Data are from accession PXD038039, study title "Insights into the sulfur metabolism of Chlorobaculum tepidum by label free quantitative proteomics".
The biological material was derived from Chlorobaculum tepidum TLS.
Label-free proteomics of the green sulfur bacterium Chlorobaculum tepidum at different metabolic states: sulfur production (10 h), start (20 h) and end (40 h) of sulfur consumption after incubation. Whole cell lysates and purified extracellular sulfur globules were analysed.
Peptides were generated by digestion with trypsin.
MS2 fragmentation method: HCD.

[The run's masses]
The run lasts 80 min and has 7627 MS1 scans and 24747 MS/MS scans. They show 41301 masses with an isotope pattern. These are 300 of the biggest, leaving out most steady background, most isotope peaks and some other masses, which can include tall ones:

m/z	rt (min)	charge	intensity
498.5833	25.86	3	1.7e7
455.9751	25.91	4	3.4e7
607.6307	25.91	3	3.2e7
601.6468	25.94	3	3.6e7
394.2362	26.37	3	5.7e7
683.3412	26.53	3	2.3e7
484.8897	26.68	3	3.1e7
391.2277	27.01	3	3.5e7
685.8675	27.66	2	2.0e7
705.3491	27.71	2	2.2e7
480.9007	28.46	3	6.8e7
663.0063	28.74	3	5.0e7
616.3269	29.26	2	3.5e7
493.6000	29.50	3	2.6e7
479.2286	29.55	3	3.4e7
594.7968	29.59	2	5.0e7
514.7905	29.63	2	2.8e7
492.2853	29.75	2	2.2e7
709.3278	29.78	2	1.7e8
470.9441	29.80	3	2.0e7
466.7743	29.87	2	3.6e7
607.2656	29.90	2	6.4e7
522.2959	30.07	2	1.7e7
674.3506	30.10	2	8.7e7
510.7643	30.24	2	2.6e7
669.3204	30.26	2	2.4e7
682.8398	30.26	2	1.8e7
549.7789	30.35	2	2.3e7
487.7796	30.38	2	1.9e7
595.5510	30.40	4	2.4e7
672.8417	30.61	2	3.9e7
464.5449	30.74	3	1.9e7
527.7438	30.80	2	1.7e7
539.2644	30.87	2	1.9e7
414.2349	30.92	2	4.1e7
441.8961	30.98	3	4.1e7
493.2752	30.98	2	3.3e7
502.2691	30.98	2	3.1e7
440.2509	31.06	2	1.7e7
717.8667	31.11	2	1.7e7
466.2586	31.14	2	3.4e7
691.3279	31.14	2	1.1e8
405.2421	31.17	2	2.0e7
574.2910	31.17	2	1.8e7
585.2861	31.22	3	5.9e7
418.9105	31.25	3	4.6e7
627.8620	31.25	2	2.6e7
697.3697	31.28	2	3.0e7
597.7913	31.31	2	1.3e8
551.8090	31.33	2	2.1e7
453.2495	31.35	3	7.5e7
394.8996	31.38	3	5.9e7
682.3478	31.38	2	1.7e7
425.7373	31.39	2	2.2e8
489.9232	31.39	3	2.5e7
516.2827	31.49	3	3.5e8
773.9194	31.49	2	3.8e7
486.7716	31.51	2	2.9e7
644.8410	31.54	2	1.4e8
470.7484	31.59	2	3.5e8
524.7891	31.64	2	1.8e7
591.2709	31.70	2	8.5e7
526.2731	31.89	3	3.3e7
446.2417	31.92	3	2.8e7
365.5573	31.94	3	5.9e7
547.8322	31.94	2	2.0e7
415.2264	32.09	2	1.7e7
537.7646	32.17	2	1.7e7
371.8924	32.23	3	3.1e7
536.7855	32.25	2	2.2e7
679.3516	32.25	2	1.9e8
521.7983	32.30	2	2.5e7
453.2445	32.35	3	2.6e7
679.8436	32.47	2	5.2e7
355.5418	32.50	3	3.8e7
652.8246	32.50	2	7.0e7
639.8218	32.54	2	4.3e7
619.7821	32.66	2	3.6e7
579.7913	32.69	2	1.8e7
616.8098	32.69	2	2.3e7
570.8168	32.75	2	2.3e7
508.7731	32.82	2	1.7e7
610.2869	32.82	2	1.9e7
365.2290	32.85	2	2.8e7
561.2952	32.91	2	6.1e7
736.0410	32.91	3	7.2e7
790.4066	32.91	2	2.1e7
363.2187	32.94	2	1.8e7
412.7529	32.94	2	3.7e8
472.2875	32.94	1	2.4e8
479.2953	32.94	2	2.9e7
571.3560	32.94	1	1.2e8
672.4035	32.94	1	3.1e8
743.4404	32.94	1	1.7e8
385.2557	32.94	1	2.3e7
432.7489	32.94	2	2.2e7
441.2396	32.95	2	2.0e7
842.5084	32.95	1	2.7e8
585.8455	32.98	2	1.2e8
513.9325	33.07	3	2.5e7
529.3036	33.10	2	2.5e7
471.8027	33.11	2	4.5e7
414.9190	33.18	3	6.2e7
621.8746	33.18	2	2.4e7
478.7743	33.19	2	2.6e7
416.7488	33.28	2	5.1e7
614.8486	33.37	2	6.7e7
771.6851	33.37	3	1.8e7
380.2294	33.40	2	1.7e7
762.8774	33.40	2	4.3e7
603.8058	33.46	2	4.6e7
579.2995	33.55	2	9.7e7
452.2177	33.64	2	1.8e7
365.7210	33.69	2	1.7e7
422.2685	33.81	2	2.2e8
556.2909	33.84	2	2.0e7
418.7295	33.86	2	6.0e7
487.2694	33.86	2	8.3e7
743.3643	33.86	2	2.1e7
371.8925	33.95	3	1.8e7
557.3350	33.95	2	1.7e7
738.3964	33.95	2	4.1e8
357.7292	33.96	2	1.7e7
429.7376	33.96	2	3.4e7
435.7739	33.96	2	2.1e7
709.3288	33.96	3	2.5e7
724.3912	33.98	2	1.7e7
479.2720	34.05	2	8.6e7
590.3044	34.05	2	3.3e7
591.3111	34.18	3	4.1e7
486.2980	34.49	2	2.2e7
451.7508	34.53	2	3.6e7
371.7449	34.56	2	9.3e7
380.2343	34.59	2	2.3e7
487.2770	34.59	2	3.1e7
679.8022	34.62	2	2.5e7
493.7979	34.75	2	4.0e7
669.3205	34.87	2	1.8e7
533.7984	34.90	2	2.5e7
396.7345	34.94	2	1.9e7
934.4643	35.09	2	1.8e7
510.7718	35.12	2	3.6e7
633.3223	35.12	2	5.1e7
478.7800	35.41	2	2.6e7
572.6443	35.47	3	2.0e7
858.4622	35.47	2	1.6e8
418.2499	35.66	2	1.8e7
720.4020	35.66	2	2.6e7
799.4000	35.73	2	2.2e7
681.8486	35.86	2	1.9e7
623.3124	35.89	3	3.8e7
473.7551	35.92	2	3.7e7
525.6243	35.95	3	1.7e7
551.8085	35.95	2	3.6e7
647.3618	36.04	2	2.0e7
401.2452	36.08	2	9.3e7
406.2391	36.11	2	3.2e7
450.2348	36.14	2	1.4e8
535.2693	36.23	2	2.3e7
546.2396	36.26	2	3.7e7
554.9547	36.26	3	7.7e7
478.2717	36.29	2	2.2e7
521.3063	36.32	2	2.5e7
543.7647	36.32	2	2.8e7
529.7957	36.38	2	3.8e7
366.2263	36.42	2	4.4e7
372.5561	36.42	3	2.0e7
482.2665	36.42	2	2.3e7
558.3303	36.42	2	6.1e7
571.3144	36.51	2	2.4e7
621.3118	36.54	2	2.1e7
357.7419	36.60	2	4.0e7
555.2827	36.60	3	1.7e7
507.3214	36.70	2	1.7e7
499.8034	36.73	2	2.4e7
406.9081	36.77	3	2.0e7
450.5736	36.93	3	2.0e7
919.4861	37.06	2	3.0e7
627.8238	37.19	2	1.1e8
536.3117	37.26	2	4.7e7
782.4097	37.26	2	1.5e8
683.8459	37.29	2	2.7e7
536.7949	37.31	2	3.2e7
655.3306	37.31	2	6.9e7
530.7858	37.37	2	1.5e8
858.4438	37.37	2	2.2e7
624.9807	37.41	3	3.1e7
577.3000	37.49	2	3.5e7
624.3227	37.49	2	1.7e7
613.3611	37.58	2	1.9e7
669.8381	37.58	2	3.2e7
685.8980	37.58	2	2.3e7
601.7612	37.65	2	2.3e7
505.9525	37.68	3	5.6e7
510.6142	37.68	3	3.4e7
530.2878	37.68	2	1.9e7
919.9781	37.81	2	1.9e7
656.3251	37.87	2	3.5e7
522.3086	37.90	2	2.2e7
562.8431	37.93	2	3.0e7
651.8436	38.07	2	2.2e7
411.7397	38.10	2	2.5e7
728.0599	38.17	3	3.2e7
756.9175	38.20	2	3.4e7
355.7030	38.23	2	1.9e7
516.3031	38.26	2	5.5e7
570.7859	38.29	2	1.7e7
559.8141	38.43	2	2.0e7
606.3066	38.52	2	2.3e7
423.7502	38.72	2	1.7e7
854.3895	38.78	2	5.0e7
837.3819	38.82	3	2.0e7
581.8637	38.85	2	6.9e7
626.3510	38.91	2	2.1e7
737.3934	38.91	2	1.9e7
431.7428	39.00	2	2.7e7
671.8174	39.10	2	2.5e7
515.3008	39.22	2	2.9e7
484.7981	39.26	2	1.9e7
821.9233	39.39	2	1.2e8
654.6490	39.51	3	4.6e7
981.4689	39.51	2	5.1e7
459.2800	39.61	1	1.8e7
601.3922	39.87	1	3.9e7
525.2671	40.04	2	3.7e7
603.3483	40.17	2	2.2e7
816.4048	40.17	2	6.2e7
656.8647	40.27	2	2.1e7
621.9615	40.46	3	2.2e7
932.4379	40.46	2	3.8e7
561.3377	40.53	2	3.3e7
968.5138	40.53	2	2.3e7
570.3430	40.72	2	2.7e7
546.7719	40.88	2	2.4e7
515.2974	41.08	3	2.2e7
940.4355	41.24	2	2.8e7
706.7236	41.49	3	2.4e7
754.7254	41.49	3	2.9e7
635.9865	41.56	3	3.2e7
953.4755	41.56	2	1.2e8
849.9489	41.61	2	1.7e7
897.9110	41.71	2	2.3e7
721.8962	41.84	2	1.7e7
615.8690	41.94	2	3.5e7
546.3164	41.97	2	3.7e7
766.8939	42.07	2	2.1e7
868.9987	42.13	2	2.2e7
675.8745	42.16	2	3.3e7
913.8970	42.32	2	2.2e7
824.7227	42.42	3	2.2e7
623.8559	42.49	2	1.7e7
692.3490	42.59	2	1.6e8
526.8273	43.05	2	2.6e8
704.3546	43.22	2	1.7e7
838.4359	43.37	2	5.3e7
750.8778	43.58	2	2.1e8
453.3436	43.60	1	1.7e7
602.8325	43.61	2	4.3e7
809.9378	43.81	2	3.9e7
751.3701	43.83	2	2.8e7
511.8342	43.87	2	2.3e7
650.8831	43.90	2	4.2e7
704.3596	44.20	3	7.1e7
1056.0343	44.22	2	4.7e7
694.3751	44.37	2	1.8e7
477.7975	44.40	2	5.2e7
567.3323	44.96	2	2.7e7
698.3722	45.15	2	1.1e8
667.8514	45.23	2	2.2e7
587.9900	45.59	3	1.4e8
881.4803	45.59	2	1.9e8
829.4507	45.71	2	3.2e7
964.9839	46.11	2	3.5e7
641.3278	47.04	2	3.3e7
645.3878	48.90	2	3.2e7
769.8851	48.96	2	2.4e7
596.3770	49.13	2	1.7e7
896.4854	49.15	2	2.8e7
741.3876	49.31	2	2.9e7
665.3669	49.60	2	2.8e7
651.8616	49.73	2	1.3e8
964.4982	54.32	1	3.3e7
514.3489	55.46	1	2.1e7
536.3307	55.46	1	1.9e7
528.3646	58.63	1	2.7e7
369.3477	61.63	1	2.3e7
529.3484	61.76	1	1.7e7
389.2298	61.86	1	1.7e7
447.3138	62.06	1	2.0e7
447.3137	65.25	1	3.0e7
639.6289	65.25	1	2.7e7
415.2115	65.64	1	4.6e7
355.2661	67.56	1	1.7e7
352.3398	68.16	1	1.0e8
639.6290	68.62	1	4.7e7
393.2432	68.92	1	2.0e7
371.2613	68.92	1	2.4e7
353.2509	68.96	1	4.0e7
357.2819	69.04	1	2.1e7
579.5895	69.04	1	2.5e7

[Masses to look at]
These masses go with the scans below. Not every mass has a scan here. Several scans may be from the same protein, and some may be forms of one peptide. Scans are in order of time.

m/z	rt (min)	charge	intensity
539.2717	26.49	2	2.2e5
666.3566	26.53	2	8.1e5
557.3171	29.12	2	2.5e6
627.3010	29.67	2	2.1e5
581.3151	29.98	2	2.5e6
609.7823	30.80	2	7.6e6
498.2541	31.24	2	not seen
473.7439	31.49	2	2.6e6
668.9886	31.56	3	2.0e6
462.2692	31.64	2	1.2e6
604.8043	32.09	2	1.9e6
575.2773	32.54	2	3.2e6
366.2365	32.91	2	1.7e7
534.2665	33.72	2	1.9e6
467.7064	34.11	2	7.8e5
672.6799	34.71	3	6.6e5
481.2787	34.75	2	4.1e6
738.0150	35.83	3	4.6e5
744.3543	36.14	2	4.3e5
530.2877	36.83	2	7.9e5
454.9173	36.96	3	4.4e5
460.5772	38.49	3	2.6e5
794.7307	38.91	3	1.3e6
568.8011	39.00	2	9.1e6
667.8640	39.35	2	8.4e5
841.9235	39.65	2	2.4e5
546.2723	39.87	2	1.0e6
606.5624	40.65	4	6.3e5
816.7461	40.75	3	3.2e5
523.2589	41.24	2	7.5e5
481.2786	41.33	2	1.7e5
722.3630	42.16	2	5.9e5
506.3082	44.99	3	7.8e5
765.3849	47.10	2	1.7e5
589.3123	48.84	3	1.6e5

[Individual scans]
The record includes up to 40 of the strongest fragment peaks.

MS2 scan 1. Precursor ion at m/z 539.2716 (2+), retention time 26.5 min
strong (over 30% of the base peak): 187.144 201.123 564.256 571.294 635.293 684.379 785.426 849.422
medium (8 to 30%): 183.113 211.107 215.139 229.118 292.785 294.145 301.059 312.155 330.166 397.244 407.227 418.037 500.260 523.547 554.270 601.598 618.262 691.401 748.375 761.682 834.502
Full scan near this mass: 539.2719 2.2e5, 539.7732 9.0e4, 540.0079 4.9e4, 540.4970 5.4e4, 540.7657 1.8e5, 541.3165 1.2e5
Peptide: EVTLANQM[Oxidation]R
Reliability: 99%
Other possibilities: n/a
Source protein: Ribonuclease Y (rny, Q8KEF5)
Interpreted peaks:
187.144 → int(TL-28)
201.123 → a2
211.107 → b2-18
215.139 → int(TL)
229.118 → b2
312.155 → b3-18
330.166 → b3
500.260 → y4-64
564.256 → y4
571.294 → y5-64
618.262 → y5-17
635.293 → y5
684.379 → y6-64
748.375 → y6
785.426 → y7-64
849.422 → y7

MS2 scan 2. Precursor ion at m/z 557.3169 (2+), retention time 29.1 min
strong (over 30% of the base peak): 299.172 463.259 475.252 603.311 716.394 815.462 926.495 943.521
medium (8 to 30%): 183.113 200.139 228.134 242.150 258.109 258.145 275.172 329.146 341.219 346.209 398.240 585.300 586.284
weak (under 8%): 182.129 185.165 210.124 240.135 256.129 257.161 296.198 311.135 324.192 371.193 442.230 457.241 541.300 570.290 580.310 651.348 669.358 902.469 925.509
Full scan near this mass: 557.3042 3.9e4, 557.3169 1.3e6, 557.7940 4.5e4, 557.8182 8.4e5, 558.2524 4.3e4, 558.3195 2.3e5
Peptide: AVQVIQEAQK
Reliability: 99%
Other possibilities: n/a
Source protein: Ribonuclease Y (rny, Q8KEF5)
Interpreted peaks:
200.139 → int(VQ-28)
228.134 → int(VQ)
242.150 → int(IQ)
257.161 → y2-18
258.109 → int(QE)
258.145 → y2-17
275.172 → y2
299.172 → b3
311.135 → int(QEA-18)
329.146 → int(QEA)
341.219 → int(QVI)
346.209 → y3
371.193 → int(IQE)
398.240 → b4
442.230 → int(IQEA)
457.241 → y4-18
463.259 → y8-18^2
475.252 → y4
585.300 → y5-18
586.284 → y5-17
603.311 → y5
716.394 → y6
815.462 → y7
925.509 → y8-18
926.495 → y8-17
943.521 → y8

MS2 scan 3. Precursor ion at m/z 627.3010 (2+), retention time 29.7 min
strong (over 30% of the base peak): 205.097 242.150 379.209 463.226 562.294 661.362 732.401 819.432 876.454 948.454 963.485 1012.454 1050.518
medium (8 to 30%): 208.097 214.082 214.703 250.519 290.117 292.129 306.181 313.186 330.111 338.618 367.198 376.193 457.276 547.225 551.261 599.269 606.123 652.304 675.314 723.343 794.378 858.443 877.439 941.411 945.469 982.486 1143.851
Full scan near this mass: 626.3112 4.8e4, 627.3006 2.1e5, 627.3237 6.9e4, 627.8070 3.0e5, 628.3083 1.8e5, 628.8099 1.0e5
Peptide: LQAM[Oxidation]AATGDGFR
Reliability: 99%
Other possibilities: n/a
Source protein: ATP-dependent DNA helicase RecG (recG, Q8KC51)
Interpreted peaks:
242.150 → b2
290.117 → int(AM[Oxidation]A)
313.186 → b3
379.209 → y3
551.261 → y5
652.304 → y6
723.343 → y7
794.378 → y8
941.411 → y9
948.454 → y10-64
1012.454 → y10

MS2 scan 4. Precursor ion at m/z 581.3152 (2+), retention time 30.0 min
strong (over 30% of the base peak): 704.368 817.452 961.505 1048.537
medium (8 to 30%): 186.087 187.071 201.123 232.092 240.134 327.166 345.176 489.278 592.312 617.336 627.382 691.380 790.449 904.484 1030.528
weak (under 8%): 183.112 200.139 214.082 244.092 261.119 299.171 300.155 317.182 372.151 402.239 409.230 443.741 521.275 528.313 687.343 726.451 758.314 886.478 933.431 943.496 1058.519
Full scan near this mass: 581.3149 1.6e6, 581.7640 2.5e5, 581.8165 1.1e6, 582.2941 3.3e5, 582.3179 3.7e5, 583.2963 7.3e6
Peptide: LSGSLSQSNLR
Reliability: 99%
Other possibilities: n/a
Source protein: Uncharacterized protein (CT1482, Q8KCE0)
Interpreted peaks:
183.112 → b2-18
201.123 → b2
214.082 → int(SGS-18)
232.092 → int(SGS)
240.134 → b3-18
317.182 → a4
327.166 → b4-18
345.176 → b4
409.230 → y7^2
443.741 → y8-18^2
489.278 → y4
617.336 → y5
687.343 → y6-17
704.368 → y6
817.452 → y7
886.478 → y8-18
904.484 → y8
943.496 → y9-18
961.505 → y9
1030.528 → y10-18
1048.537 → y10

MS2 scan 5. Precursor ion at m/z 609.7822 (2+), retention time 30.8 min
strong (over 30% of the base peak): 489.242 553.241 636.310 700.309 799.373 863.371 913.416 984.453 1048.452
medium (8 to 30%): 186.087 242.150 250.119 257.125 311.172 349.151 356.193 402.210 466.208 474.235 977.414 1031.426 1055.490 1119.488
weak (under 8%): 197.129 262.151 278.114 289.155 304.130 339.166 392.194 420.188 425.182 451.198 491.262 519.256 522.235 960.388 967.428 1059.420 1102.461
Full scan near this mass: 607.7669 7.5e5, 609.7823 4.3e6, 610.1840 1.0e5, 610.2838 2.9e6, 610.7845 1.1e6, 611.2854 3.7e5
Peptide: VAANYFSGM[Oxidation]SR
Reliability: 99%
Other possibilities: n/a
Source protein: DUF1207 domain-containing protein (CT1801, Q8KBI6)
Interpreted peaks:
186.087 → int(AN)
242.150 → b3
250.119 → int(NY-28)
257.125 → int(AAN)
262.151 → y2
278.114 → int(NY)
339.166 → b4-17
349.151 → int(ANY)
356.193 → b4
402.210 → y4-64
420.188 → int(AANY)
425.182 → int(NYF)
466.208 → y4
489.242 → y5-64
491.262 → a5
519.256 → b5
553.241 → y5
636.310 → y6-64
700.309 → y6
799.373 → y7-64
863.371 → y7
913.416 → y8-64
960.388 → y8-17
977.414 → y8
984.453 → y9-64
1031.426 → y9-17
1048.452 → y9
1055.490 → y10-64
1102.461 → y10-17
1119.488 → y10

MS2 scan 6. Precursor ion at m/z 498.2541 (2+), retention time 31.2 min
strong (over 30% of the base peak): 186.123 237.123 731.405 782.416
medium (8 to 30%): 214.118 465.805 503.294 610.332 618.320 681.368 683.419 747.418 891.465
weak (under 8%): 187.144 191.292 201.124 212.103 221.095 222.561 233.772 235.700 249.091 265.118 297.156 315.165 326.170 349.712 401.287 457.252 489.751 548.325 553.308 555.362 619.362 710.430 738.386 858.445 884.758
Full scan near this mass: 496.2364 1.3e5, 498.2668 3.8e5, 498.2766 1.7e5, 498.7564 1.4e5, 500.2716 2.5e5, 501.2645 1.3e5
Peptide: M[Oxidation]TGAAM[Oxidation]ILR
Reliability: 90%
Other possibilities: n/a
Source protein: Glycosyl transferase (CT0226, Q8KFU5)
Interpreted peaks:
221.095 → a2
249.091 → b2
401.287 → y3
548.325 → y4
555.362 → y5-64
619.362 → y5
683.419 → y7-64
747.418 → y7

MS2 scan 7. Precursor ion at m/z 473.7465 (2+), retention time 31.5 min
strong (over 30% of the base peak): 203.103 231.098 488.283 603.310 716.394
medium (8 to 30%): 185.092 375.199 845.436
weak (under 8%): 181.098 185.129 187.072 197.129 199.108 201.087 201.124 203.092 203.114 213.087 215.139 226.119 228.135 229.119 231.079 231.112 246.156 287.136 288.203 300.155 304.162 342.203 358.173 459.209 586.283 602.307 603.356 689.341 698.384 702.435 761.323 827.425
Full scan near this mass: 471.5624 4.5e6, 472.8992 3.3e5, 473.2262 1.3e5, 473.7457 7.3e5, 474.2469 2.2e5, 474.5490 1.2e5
Peptide: TEIDLAER
Reliability: 99%
Other possibilities: n/a
Source protein: Histidine--tRNA ligase (hisS, Q8KFT6)
Interpreted peaks:
185.129 → int(LA)
201.087 → int(AE)
201.124 → int(ID-28)
203.103 → a2
213.087 → b2-18
229.119 → int(ID)
231.098 → b2
287.136 → y2-17
300.155 → int(DLA)
304.162 → y2
342.203 → int(IDL)
358.173 → y3-17
375.199 → y3
459.209 → b4
488.283 → y4
586.283 → y5-17
603.310 → y5
698.384 → y6-18
716.394 → y6
827.425 → y7-18
845.436 → y7

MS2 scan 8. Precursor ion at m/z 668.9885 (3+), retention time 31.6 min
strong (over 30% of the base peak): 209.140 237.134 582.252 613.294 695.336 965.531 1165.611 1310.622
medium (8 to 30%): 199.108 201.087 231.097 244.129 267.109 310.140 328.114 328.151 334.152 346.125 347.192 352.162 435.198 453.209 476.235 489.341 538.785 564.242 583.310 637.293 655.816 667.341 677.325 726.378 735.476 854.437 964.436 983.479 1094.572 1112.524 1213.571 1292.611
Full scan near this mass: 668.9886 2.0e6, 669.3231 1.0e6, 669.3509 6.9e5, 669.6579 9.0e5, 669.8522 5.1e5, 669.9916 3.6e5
Peptide: HVDTEIPTEEQIHEAEK
Reliability: 99%
Other possibilities: n/a
Source protein: UPF0324 membrane protein CT0845 (CT0845, Q8KE45)
Interpreted peaks:
199.108 → int(PT)
201.087 → int(EA)
209.140 → a2
231.097 → int(TE)
237.134 → b2
267.109 → int(HE)
310.140 → int(PTE-18)
328.114 → int(DTE-18)
328.151 → int(PTE)
334.152 → b3-18
346.125 → int(DTE)
347.192 → y3
352.162 → b3
435.198 → b4-18
453.209 → b4
476.235 → y4
564.242 → b5-18
582.252 → b5
613.294 → y5
655.816 → y11^2
667.341 → a6
677.325 → b6-18
695.336 → b6
726.378 → y6
854.437 → y7
983.479 → y8
1112.524 → y9
1213.571 → y10
1292.611 → y11-18
1310.622 → y11

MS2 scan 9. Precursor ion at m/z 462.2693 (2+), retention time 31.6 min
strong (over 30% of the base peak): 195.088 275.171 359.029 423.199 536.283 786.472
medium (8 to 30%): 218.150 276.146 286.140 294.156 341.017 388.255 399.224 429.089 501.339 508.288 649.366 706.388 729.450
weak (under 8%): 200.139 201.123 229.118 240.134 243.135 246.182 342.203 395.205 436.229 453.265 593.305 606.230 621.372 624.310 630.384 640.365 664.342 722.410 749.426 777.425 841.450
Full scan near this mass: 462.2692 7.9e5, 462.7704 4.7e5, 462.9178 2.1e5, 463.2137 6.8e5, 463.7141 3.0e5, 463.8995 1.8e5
Peptide: HGVELIGAK
Reliability: 99%
Other possibilities: n/a
Source protein: Carbamoyl-phosphate synthase, medium subunit (carB1, Q8KBW0)
Interpreted peaks:
195.088 → b2
200.139 → y2-18
201.123 → y2-17
218.150 → y2
229.118 → int(VE)
243.135 → int(EL)
275.171 → y3
276.146 → b3-18
286.140 → int(GVE)
294.156 → b3
342.203 → int(VEL)
388.255 → y4
395.205 → a4
399.224 → int(GVEL)
423.199 → b4
453.265 → precursor-18^2
501.339 → y5
508.288 → a5
536.283 → b5
621.372 → a6
630.384 → y6
649.366 → b6
706.388 → b7
729.450 → y7
749.426 → a8
777.425 → b8
786.472 → y8

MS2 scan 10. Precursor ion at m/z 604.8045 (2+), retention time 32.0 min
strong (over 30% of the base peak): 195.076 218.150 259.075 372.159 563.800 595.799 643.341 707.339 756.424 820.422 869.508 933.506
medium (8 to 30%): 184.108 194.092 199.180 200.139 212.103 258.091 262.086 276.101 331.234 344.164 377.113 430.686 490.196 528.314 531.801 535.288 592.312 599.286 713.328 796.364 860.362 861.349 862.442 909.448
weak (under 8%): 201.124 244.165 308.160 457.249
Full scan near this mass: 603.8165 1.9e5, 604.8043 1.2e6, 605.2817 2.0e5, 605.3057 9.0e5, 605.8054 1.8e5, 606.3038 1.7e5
Peptide: QM[Oxidation]LIDNM[Oxidation]IAK
Reliability: 99%
Other possibilities: n/a
Source protein: Ribonuclease Y (rny, Q8KEF5)
Interpreted peaks:
200.139 → y2-18
201.124 → y2-17
212.103 → b2-64
218.150 → y2
258.091 → b2-18
259.075 → b2-17
262.086 → int(NM[Oxidation])
276.101 → b2
331.234 → y3
372.159 → b3-17
377.113 → int(DNM[Oxidation])
490.196 → int(IDNM[Oxidation])
528.314 → y5-64
592.312 → y5
595.799 → precursor-18^2
599.286 → b5-18
643.341 → y6-64
707.339 → y6
713.328 → b6-18
756.424 → y7-64
820.422 → y7
860.362 → b7-18
861.349 → b7-17
869.508 → y8-64
933.506 → y8

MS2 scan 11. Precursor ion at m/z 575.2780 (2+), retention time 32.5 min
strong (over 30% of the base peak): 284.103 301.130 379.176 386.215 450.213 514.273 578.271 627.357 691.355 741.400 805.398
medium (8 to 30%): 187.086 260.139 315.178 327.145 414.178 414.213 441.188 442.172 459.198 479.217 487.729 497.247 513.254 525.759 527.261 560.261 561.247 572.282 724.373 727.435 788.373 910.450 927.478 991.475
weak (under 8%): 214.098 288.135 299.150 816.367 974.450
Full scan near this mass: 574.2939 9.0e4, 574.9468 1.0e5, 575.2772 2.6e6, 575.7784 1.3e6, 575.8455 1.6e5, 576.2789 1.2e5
Peptide: GTWNLQAGM[Oxidation]R
Reliability: 99%
Other possibilities: n/a
Source protein: DUF1207 domain-containing protein (CT1801, Q8KBI6)
Interpreted peaks:
260.139 → int(TW-28)
288.135 → int(TW)
301.130 → int(WN)
315.178 → y3-64
327.145 → b3-18
379.176 → y3
386.215 → y4-64
414.213 → int(WNL)
441.188 → b4-18
442.172 → b4-17
450.213 → y4
459.198 → b4
487.729 → y8-17^2
514.273 → y5-64
561.247 → y5-17
572.282 → b5
578.271 → y5
627.357 → y6-64
691.355 → y6
741.400 → y7-64
788.373 → y7-17
805.398 → y7
927.478 → y8-64
974.450 → y8-17
991.475 → y8

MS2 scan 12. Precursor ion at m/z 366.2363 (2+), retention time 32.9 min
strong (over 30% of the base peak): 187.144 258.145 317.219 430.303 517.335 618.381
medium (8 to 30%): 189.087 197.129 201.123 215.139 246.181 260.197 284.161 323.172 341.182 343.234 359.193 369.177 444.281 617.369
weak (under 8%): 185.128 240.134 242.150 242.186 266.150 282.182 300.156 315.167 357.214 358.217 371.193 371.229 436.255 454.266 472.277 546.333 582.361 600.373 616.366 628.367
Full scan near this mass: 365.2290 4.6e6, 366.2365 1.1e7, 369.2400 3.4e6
Peptide: LTSIGLK
Reliability: 99%
Other possibilities: n/a
Source protein: DUF1207 domain-containing protein (CT1801, Q8KBI6)
Interpreted peaks:
187.144 → a2
189.087 → int(TS)
197.129 → b2-18
201.123 → int(SI)
215.139 → b2
240.134 → int(SIG-18)
242.186 → y2-18
258.145 → int(SIG)
260.197 → y2
284.161 → b3-18
317.219 → y3
359.193 → int(TSIG)
371.229 → int(SIGL)
430.303 → y4
444.281 → a5
454.266 → b5-18
472.277 → b5
517.335 → y5
600.373 → y6-18
618.381 → y6

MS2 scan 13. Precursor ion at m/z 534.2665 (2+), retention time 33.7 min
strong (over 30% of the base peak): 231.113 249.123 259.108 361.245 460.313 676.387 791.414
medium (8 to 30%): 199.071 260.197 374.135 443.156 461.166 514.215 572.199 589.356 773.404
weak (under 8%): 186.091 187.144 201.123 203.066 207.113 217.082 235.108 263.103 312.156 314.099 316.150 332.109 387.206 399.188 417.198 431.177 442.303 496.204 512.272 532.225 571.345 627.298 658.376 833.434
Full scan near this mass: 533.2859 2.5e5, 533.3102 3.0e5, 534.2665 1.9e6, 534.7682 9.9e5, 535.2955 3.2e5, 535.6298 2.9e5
Peptide: EFDSEVTIK
Reliability: 99%
Other possibilities: n/a
Source protein: Ribonuclease Y (rny, Q8KEF5)
Interpreted peaks:
199.071 → int(SE-18)
201.123 → int(VT)
203.066 → int(DS)
217.082 → int(SE)
235.108 → int(FD-28)
249.123 → a2
259.108 → b2-18
260.197 → y2
263.103 → int(FD)
314.099 → int(DSE-18)
316.150 → int(SEV)
332.109 → int(DSE)
361.245 → y3
374.135 → b3-18
387.206 → y7-18^2
417.198 → int(SEVT)
431.177 → int(DSEV)
442.303 → y4-18
460.313 → y4
461.166 → b4-18
571.345 → y5-18
589.356 → y5
658.376 → y6-18
676.387 → y6
773.404 → y7-18
791.414 → y7

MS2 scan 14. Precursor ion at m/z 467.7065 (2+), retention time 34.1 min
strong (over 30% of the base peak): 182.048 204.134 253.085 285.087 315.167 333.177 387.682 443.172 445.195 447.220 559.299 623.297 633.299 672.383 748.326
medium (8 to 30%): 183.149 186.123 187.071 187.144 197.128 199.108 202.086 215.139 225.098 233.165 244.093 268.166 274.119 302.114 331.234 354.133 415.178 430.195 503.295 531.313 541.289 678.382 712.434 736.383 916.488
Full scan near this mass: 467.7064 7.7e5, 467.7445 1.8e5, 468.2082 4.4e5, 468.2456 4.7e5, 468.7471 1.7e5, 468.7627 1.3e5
Peptide: WDWNEGK
Reliability: 99%
Other possibilities: n/a
Source protein: DUF1207 domain-containing protein (CT1801, Q8KBI6)
Interpreted peaks:
186.123 → y2-18
204.134 → y2
274.119 → a2
302.114 → b2
315.167 → y3-18
333.177 → y3
430.195 → y4-17
447.220 → y4
633.299 → y5
748.326 → y6

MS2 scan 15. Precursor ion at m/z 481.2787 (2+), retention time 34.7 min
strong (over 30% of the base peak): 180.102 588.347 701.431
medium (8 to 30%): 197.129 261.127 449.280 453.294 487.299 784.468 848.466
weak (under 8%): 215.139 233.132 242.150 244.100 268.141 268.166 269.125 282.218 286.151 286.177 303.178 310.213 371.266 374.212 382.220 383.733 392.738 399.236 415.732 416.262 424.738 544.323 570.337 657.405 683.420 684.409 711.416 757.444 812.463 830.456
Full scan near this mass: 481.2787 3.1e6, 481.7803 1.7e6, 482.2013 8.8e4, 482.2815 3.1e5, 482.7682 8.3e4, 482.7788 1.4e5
Peptide: IM[Oxidation]LTAIQR
Reliability: 99%
Other possibilities: n/a
Source protein: Ribonuclease Y (rny, Q8KEF5)
Interpreted peaks:
197.129 → b2-64
215.139 → int(LT)
233.132 → a2
242.150 → int(IQ)
261.127 → b2
268.166 → int(LTA-18)
286.151 → y2-17
286.177 → int(LTA)
303.178 → y2
310.213 → b3-64
374.212 → b3
392.738 → y7-64^2
399.236 → y3-17
415.732 → y7-18^2
416.262 → y3
424.738 → y7^2
449.280 → precursor-64^2
487.299 → y4
570.337 → y5-18
588.347 → y5
683.420 → y6-18
684.409 → y6-17
701.431 → y6
784.468 → y7-64
830.456 → y7-18
848.466 → y7

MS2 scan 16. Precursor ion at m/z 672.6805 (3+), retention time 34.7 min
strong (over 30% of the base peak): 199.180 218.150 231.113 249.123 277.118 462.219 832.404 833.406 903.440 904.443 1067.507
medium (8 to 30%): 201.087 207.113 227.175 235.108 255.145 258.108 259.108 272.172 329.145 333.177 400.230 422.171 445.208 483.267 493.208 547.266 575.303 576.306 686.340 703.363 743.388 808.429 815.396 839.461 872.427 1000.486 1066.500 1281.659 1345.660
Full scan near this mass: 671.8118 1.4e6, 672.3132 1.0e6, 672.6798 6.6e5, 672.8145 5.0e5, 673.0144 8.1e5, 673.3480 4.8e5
Peptide: ILDSKNPALQEM[Oxidation]IM[Oxidation]GAPR
Reliability: 90%
Other possibilities: n/a
Source protein: Histidine--tRNA ligase (hisS, Q8KFT6)
Interpreted peaks:
199.180 → a2
227.175 → b2
255.145 → y2-17
272.172 → y2
400.230 → y4
483.267 → y5-64
547.266 → y5
743.388 → y7-64
839.461 → b8
872.427 → y8-64
1000.486 → y9-64
1281.659 → y12-64
1345.660 → y12
Probably mixed in: EFYAEQIEDAK, 2+, precursor 671.81. Ions: y2 218.150, b2 277.118, y3 333.177, y4 462.219, y5 575.303, y6 703.363, y7 832.404, y8 903.440, y9 1066.500

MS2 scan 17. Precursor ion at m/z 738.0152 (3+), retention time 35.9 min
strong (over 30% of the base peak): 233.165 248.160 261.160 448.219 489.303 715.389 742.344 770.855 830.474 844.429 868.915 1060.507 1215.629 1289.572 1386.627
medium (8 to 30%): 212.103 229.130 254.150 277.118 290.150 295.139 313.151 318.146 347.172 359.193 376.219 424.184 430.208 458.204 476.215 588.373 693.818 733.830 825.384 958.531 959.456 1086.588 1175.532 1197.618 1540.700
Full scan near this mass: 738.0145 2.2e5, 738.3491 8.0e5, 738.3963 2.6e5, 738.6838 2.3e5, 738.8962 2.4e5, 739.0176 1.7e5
Peptide: TGPGYPVGPPNDTDEPWKER
Reliability: 99%
Other possibilities: n/a
Source protein: Chaperonin, 10 kDa (groES-2, Q8KEW3)
Interpreted peaks:
212.103 → int(PN)
254.150 → int(PVG)
295.139 → b4-18
313.151 → b4
318.146 → int(PGY)
424.184 → int(PPND)
448.219 → a5
458.204 → b5-18
476.215 → b5
693.818 → y11^2
715.389 → y5
733.830 → y12-17^2
742.344 → y12^2
770.855 → y13^2
844.429 → y6
868.915 → y15^2
959.456 → y7
1060.507 → y8
1175.532 → y9
1289.572 → y10
1386.627 → y11
1540.700 → y13
Probably mixed in: FLEQQNQVLQTK, 2+, precursor 738.40. Ions: y2 248.160, b2 261.160, y3 376.219, y4 489.303, y5 588.373, y7 830.474, y8 958.531, y9 1086.588, y10 1215.629

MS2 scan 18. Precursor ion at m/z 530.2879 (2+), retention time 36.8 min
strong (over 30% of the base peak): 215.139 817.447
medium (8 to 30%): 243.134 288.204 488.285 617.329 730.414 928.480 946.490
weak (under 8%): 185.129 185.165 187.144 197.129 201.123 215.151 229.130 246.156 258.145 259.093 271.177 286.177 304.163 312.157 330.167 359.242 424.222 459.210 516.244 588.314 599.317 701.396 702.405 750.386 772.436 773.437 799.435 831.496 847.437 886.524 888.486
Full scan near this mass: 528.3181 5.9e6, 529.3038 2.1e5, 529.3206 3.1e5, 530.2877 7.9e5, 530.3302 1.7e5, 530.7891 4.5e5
Peptide: LESLEEIAR
Reliability: 99%
Other possibilities: n/a
Source protein: Ribonuclease Y (rny, Q8KEF5)
Interpreted peaks:
185.129 → int(IA)
201.123 → int(SL)
215.139 → a2
229.130 → y2-17
243.134 → b2
246.156 → y2
259.093 → int(EE)
312.157 → b3-18
330.167 → b3
359.242 → y3
459.210 → int(ESLE)
488.285 → y4
599.317 → y5-18
617.329 → y5
730.414 → y6
799.435 → y7-18
817.447 → y7
928.480 → y8-18
946.490 → y8

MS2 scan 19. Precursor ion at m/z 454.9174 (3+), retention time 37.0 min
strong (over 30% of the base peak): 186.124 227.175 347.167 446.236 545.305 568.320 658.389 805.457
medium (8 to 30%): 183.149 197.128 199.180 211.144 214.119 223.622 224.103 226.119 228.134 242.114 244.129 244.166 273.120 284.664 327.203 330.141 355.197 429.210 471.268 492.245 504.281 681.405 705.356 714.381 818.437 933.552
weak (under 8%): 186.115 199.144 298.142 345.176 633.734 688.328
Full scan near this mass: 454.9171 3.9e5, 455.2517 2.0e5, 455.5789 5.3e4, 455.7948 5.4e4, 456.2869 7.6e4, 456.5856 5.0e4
Peptide: NVTDKFIVVGDR
Reliability: 99%
Other possibilities: n/a
Source protein: Chaperonin, 10 kDa (groES-2, Q8KEW3)
Interpreted peaks:
186.124 → a2
199.144 → int(VV)
214.119 → b2
223.622 → y4^2
244.129 → int(DK)
273.120 → y2-17
298.142 → b3-17
330.141 → y3-17
345.176 → int(TDK)
347.167 → y3
429.210 → y4-17
446.236 → y4
492.245 → int(TDKF)
504.281 → int(DKFI)
545.305 → y5
658.389 → y6
688.328 → b6-17
705.356 → b6
805.457 → y7
818.437 → b7
933.552 → y8

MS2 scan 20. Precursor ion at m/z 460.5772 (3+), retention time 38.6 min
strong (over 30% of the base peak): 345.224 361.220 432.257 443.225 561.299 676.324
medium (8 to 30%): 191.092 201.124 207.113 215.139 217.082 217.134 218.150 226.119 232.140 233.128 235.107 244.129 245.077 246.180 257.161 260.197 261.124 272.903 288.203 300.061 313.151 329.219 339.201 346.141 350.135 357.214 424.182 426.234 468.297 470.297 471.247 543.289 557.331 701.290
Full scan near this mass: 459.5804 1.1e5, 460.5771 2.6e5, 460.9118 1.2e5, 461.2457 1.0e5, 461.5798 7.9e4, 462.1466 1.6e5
Peptide: DKLLSFDEASVR
Reliability: 99%
Other possibilities: n/a
Source protein: DUF1207 domain-containing protein (CT1801, Q8KBI6)
Interpreted peaks:
201.124 → int(LS)
207.113 → int(SF-28)
217.082 → int(DE-28)
226.119 → b2-18
235.107 → int(SF)
244.129 → b2
245.077 → int(DE)
257.161 → y2-17
329.219 → a3
339.201 → b3-18
350.135 → int(SFD)
357.214 → b3
361.220 → y3
432.257 → y4
470.297 → b4
543.289 → y5-18
557.331 → b5
561.299 → y5
676.324 → y6

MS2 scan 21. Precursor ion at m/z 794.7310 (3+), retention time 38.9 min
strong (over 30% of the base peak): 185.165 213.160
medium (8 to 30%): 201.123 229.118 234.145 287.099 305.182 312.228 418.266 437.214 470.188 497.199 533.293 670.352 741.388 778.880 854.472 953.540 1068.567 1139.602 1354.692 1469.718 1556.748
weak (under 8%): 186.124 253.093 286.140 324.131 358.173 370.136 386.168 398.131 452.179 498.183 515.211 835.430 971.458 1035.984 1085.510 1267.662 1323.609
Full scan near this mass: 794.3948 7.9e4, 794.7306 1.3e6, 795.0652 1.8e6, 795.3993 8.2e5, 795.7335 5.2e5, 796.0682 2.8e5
Peptide: VIVEGDNVSDSQADVLAHDIASK
Reliability: 99%
Other possibilities: n/a
Source protein: Ribonuclease Y (rny, Q8KEF5)
Interpreted peaks:
185.165 → a2
201.123 → y4-17^2
213.160 → b2
229.118 → int(VE)
234.145 → y2
253.093 → int(HD)
286.140 → int(VEG)
287.099 → int(GDN)
305.182 → y3
312.228 → b3
324.131 → int(AHD)
386.168 → int(GDNV)
418.266 → y4
437.214 → int(LAHD)
533.293 → y5
670.352 → y6
741.388 → y7
778.880 → y15^2
854.472 → y8
953.540 → y9
971.458 → y19^2
1035.984 → y20^2
1068.567 → y10
1085.510 → y21^2
1139.602 → y11
1267.662 → y12
1354.692 → y13
1469.718 → y14
1556.748 → y15

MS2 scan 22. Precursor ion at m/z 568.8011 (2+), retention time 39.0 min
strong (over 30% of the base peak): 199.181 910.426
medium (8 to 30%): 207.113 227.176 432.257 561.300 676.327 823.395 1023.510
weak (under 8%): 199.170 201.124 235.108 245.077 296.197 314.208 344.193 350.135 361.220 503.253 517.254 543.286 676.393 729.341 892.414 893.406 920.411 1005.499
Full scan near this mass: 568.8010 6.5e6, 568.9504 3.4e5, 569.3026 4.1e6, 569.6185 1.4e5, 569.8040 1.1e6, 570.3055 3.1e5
Against scan 20, the neutral mass is about 243.12 Da lighter. Shared peaks include scan 20's y3, y4, y5 and y6. Moved by the same mass: scan 20's b4 to 227.176 (b2 here), b5 to 314.208 (b3 here).
Peptide: LLSFDEASVR
Reliability: 99%
Other possibilities: n/a
Source protein: DUF1207 domain-containing protein (CT1801, Q8KBI6)
Interpreted peaks:
199.181 → a2
201.124 → int(LS)
207.113 → int(SF-28)
227.176 → b2
235.108 → int(SF)
245.077 → int(DE)
296.197 → b3-18
314.208 → b3
344.193 → y3-17
350.135 → int(SFD)
361.220 → y3
432.257 → y4
503.253 → y9-18^2
543.286 → y5-18
561.300 → y5
676.327 → y6
823.395 → y7
892.414 → y8-18
893.406 → y8-17
910.426 → y8
1005.499 → y9-18
1023.510 → y9

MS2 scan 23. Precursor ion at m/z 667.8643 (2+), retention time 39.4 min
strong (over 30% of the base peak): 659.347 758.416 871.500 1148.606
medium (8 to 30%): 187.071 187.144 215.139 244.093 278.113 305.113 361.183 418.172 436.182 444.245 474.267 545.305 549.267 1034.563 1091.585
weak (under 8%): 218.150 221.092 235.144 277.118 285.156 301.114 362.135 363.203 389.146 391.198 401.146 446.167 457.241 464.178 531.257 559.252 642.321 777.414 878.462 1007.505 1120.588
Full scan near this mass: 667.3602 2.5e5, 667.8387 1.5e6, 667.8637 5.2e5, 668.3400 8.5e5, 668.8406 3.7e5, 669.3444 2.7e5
Peptide: TLLETGYIPEAK
Reliability: 99%
Other possibilities: n/a
Source protein: Glycosyl transferase (CT0226, Q8KFU5)
Interpreted peaks:
187.144 → a2
215.139 → b2
218.150 → y2
444.245 → y4
659.347 → precursor-17^2
777.414 → y7
878.462 → y8
1007.505 → y9
1120.588 → y10
Probably mixed in: GEGGYLVNALGER, 2+, precursor 667.84. Ions: b2 187.071, b3 244.093, b4 301.114, y3 361.183, b5 464.178, y4 474.267, y5 545.305, y7 758.416, y8 871.500, y9 1034.563, y10 1091.585, y11 1148.606

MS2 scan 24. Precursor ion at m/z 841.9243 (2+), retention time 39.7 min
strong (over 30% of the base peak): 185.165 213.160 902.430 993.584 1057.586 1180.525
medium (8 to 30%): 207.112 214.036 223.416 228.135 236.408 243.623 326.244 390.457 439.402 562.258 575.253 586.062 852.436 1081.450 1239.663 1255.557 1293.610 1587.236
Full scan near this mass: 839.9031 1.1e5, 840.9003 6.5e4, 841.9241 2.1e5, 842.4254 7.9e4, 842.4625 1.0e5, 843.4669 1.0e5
Peptide: VIILYDSM[Oxidation]AVGGSADR
Reliability: 90%
Other possibilities: n/a
Source protein: Uncharacterized protein (CT1482, Q8KCE0)
Interpreted peaks:
185.165 → a2
213.160 → b2
228.135 → int(AVG)
326.244 → b3
562.258 → y6
902.430 → y10-64
1057.586 → b10-64
1081.450 → y11
1180.525 → y12-64
1293.610 → y13-64

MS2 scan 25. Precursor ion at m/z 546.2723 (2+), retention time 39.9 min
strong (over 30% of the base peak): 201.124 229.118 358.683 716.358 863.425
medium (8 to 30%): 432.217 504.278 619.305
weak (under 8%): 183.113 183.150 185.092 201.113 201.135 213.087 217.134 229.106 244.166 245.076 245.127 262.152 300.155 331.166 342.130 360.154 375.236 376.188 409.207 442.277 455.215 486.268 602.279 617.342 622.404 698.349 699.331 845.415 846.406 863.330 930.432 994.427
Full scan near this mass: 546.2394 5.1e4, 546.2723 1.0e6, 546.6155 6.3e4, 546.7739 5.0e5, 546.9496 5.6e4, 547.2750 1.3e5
Peptide: DIFPDEISR
Reliability: 99%
Other possibilities: n/a
Source protein: Histidine--tRNA ligase (hisS, Q8KFT6)
Interpreted peaks:
185.092 → int(PD-28)
201.124 → a2
213.087 → int(PD)
229.118 → b2
245.076 → int(DE)
245.127 → y2-17
262.152 → y2
342.130 → int(PDE)
358.683 → y6^2
360.154 → int(FPD)
375.236 → y3
376.188 → b3
432.217 → y7^2
455.215 → int(PDEI)
486.268 → y4-18
504.278 → y4
602.279 → y5-17
619.305 → y5
698.349 → y6-18
699.331 → y6-17
716.358 → y6
845.415 → y7-18
846.406 → y7-17
863.425 → y7

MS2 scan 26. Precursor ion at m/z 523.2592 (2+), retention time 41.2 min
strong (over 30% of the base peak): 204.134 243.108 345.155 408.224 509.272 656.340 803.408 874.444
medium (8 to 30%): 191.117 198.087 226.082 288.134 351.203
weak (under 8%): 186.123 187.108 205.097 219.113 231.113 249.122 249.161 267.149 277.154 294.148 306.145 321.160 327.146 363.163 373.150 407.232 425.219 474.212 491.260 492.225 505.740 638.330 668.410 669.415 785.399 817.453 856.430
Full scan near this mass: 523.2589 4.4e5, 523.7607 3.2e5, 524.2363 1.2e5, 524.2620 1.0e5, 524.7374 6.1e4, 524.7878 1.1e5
Peptide: GNAFFTGFGK
Reliability: 99%
Other possibilities: n/a
Source protein: CAAX prenyl protease 1, putative (CT1509, Q8KCB5)
Interpreted peaks:
186.123 → y2-18
187.108 → y2-17
191.117 → int(AF-28)
204.134 → y2
205.097 → int(GF)
219.113 → int(AF)
226.082 → b3-17
231.113 → int(FT-18)
243.108 → b3
249.122 → int(FT)
288.134 → int(FTG-18)
306.145 → int(FTG)
351.203 → y3
363.163 → int(TGFG)
373.150 → b4-17
408.224 → y4
491.260 → y5-18
509.272 → y5
638.330 → y6-18
656.340 → y6
785.399 → y7-18
803.408 → y7
856.430 → y8-18
874.444 → y8

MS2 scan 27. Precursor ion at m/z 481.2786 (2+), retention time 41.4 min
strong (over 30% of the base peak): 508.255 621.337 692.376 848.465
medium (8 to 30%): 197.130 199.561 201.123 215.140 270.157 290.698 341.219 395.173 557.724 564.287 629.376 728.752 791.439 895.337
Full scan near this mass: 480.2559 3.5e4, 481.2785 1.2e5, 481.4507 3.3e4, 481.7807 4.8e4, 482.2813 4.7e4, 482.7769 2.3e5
Peptide: IGVALLGM[Dioxidation]R
Reliability: 85%
Other possibilities: none of these (15%)
Source protein: UPF0324 membrane protein CT0845 (CT0845, Q8KE45)
Interpreted peaks:
341.219 → b4
395.173 → y3
508.255 → y4
621.337 → y5
692.376 → y6
791.439 → y7
848.465 → y8

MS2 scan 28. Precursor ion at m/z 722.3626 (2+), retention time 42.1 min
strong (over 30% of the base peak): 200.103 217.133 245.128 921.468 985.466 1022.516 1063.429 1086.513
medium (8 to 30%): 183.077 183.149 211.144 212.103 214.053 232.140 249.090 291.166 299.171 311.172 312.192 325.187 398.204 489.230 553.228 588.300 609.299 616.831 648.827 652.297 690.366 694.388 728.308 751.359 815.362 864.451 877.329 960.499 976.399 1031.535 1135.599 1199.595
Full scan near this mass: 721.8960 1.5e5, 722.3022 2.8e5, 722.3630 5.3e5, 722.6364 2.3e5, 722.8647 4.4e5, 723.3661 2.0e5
Peptide: FPLTGIYVM[Oxidation]DGSK
Reliability: 99%
Other possibilities: n/a
Source protein: CAAX prenyl protease 1, putative (CT1509, Q8KCB5)
Interpreted peaks:
217.133 → a2
245.128 → b2
291.166 → y3
312.192 → int(PLT)
489.230 → y5-64
553.228 → y5
588.300 → y6-64
616.831 → y12-64^2
648.827 → y12^2
652.297 → y6
690.366 → precursor-64^2
751.359 → y7-64
815.362 → y7
864.451 → y8-64
921.468 → y9-64
985.466 → y9
1022.516 → y10-64
1086.513 → y10
1135.599 → y11-64
1199.595 → y11

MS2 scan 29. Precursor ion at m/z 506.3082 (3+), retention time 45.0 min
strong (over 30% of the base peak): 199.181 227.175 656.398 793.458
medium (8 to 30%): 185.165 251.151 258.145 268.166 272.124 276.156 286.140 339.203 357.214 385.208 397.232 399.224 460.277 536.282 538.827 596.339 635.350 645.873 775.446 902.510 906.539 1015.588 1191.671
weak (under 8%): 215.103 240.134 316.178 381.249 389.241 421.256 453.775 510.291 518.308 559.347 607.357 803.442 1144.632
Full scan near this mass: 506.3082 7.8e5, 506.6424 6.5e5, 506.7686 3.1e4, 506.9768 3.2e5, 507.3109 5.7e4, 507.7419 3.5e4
Peptide: LLVDGIIHPVAIEK
Reliability: 99%
Other possibilities: n/a
Source protein: Ribonuclease Y (rny, Q8KEF5)
Interpreted peaks:
199.181 → a2
215.103 → int(VD)
227.175 → b2
251.151 → int(IH)
258.145 → y2-18
268.166 → int(PVA)
272.124 → int(VDG)
276.156 → y2
286.140 → int(DGI)
381.249 → int(PVAI)
385.208 → int(LVDG)
389.241 → y3
397.232 → y7^2
399.224 → int(DGII)
421.256 → int(GIIH)
453.775 → y8^2
460.277 → y4
510.291 → int(PVAIE)
538.827 → y10^2
559.347 → y5
596.339 → y11^2
645.873 → y12^2
656.398 → y6
775.446 → y7-18
793.458 → y7
906.539 → y8
1191.671 → y11

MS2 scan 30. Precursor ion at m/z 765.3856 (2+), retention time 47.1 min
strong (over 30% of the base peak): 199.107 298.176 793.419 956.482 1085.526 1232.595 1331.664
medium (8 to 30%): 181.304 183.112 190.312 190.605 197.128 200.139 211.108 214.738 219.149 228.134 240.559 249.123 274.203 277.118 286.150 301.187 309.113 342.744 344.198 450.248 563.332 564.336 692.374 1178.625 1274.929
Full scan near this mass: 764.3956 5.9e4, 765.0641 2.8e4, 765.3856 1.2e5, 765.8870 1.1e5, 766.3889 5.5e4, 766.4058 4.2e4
Peptide: TPVFEYTELFQR
Reliability: 99%
Other possibilities: n/a
Source protein: Histidine--tRNA ligase (hisS, Q8KFT6)
Interpreted peaks:
197.128 → int(PV)
199.107 → b2
249.123 → int(FE-28)
277.118 → int(FE)
286.150 → y2-17
298.176 → b3
344.198 → int(PVF)
450.248 → y3
563.332 → y4
692.374 → y5
793.419 → y6
956.482 → y7
1085.526 → y8
1232.595 → y9
1331.664 → y10

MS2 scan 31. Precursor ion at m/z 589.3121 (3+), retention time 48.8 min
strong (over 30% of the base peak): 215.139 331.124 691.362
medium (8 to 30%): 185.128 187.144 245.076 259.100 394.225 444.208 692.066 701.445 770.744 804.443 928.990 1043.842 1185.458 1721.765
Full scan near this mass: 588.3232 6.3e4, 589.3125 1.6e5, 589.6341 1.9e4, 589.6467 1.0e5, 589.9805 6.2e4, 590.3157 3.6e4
Peptide: LAVGYTLDEITNDITK
Reliability: 60%
Other possibilities: none of these (40%)
Source protein: Carbamoyl-phosphate synthase, medium subunit (carB1, Q8KBW0), if the peptide is right
Interpreted peaks:
185.128 → b2
331.124 → int(TND)
444.208 → int(ITND)
691.362 → y6
804.443 → y7

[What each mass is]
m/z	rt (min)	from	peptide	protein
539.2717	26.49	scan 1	EVTLANQM[Oxidation]R	rny
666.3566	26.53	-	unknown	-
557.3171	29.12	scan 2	AVQVIQEAQK	rny
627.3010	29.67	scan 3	LQAM[Oxidation]AATGDGFR	recG
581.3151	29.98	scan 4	LSGSLSQSNLR	Uncharacterized protein (Q8KCE0)
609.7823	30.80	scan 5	VAANYFSGM[Oxidation]SR	DUF1207 domain-containing protein (Q8KBI6)
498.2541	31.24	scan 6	M[Oxidation]TGAAM[Oxidation]ILR	Glycosyl transferase (Q8KFU5)
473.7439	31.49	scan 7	TEIDLAER	hisS
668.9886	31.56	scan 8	HVDTEIPTEEQIHEAEK	CT0845
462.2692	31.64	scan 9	HGVELIGAK	carB1
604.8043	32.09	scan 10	QM[Oxidation]LIDNM[Oxidation]IAK	rny
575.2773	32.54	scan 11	GTWNLQAGM[Oxidation]R	DUF1207 domain-containing protein (Q8KBI6)
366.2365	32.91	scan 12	LTSIGLK	DUF1207 domain-containing protein (Q8KBI6)
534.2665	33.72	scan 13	EFDSEVTIK	rny
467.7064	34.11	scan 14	WDWNEGK	DUF1207 domain-containing protein (Q8KBI6)
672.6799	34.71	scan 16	ILDSKNPALQEM[Oxidation]IM[Oxidation]GAPR	hisS
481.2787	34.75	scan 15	IM[Oxidation]LTAIQR	rny
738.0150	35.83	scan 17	TGPGYPVGPPNDTDEPWKER	groES-2
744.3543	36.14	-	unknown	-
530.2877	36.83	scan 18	LESLEEIAR	rny
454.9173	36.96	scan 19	NVTDKFIVVGDR	groES-2
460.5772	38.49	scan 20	DKLLSFDEASVR	DUF1207 domain-containing protein (Q8KBI6)
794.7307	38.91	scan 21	VIVEGDNVSDSQADVLAHDIASK	rny
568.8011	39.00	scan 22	LLSFDEASVR	DUF1207 domain-containing protein (Q8KBI6)
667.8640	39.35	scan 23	TLLETGYIPEAK	Glycosyl transferase (Q8KFU5)
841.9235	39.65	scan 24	VIILYDSM[Oxidation]AVGGSADR	Uncharacterized protein (Q8KCE0)
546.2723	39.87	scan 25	DIFPDEISR	hisS
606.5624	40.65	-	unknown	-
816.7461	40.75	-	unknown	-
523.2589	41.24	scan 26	GNAFFTGFGK	CAAX prenyl protease 1, putative (Q8KCB5)
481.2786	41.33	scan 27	IGVALLGM[Dioxidation]R	CT0845
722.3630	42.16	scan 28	FPLTGIYVM[Oxidation]DGSK	CAAX prenyl protease 1, putative (Q8KCB5)
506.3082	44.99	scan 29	LLVDGIIHPVAIEK	rny
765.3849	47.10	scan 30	TPVFEYTELFQR	hisS
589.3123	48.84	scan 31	LAVGYTLDEITNDITK (uncertain)	carB1, if the peptide is right

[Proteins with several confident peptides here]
- Scans 1, 2, 10, 13, 15, 18, 21 and 29: 8 peptides of Ribonuclease Y (rny, Q8KEF5). These scans cover residues 44-53, 76-84, 99-107, 161-170, 197-204, 277-290, 449-457 and 476-498 of its 524 residues.
- Scans 4 and 24: 2 peptides of Uncharacterized protein (CT1482, Q8KCE0). These scans cover residues 11-26 and 77-87 of its 157 residues.
- Scans 5, 11, 12, 14, 20 and 22: 6 peptides of DUF1207 domain-containing protein (CT1801, Q8KBI6). These scans cover residues 121-132, 229-235, 241-257 and 261-271 of its 291 residues.
- Scans 6 and 23: 2 peptides of Glycosyl transferase (CT0226, Q8KFU5). These scans cover residues 75-83 and 116-127 of its 335 residues.
- Scans 7, 16, 25 and 30: 4 peptides of Histidine--tRNA ligase (hisS, Q8KFT6). These scans cover residues 12-20, 42-53, 207-224 and 360-367 of its 430 residues.
- Scans 8 and 27: 2 peptides of UPF0324 membrane protein CT0845 (CT0845, Q8KE45). These scans cover residues 3-19 and 96-104 of its 358 residues.
- Scans 17 and 19: 2 peptides of Chaperonin, 10 kDa (groES-2, Q8KEW3). These scans cover residues 8-19 and 55-74 of its 131 residues.
- Scans 26 and 28: 2 peptides of CAAX prenyl protease 1, putative (CT1509, Q8KCB5). These scans cover residues 225-237 and 242-251 of its 415 residues.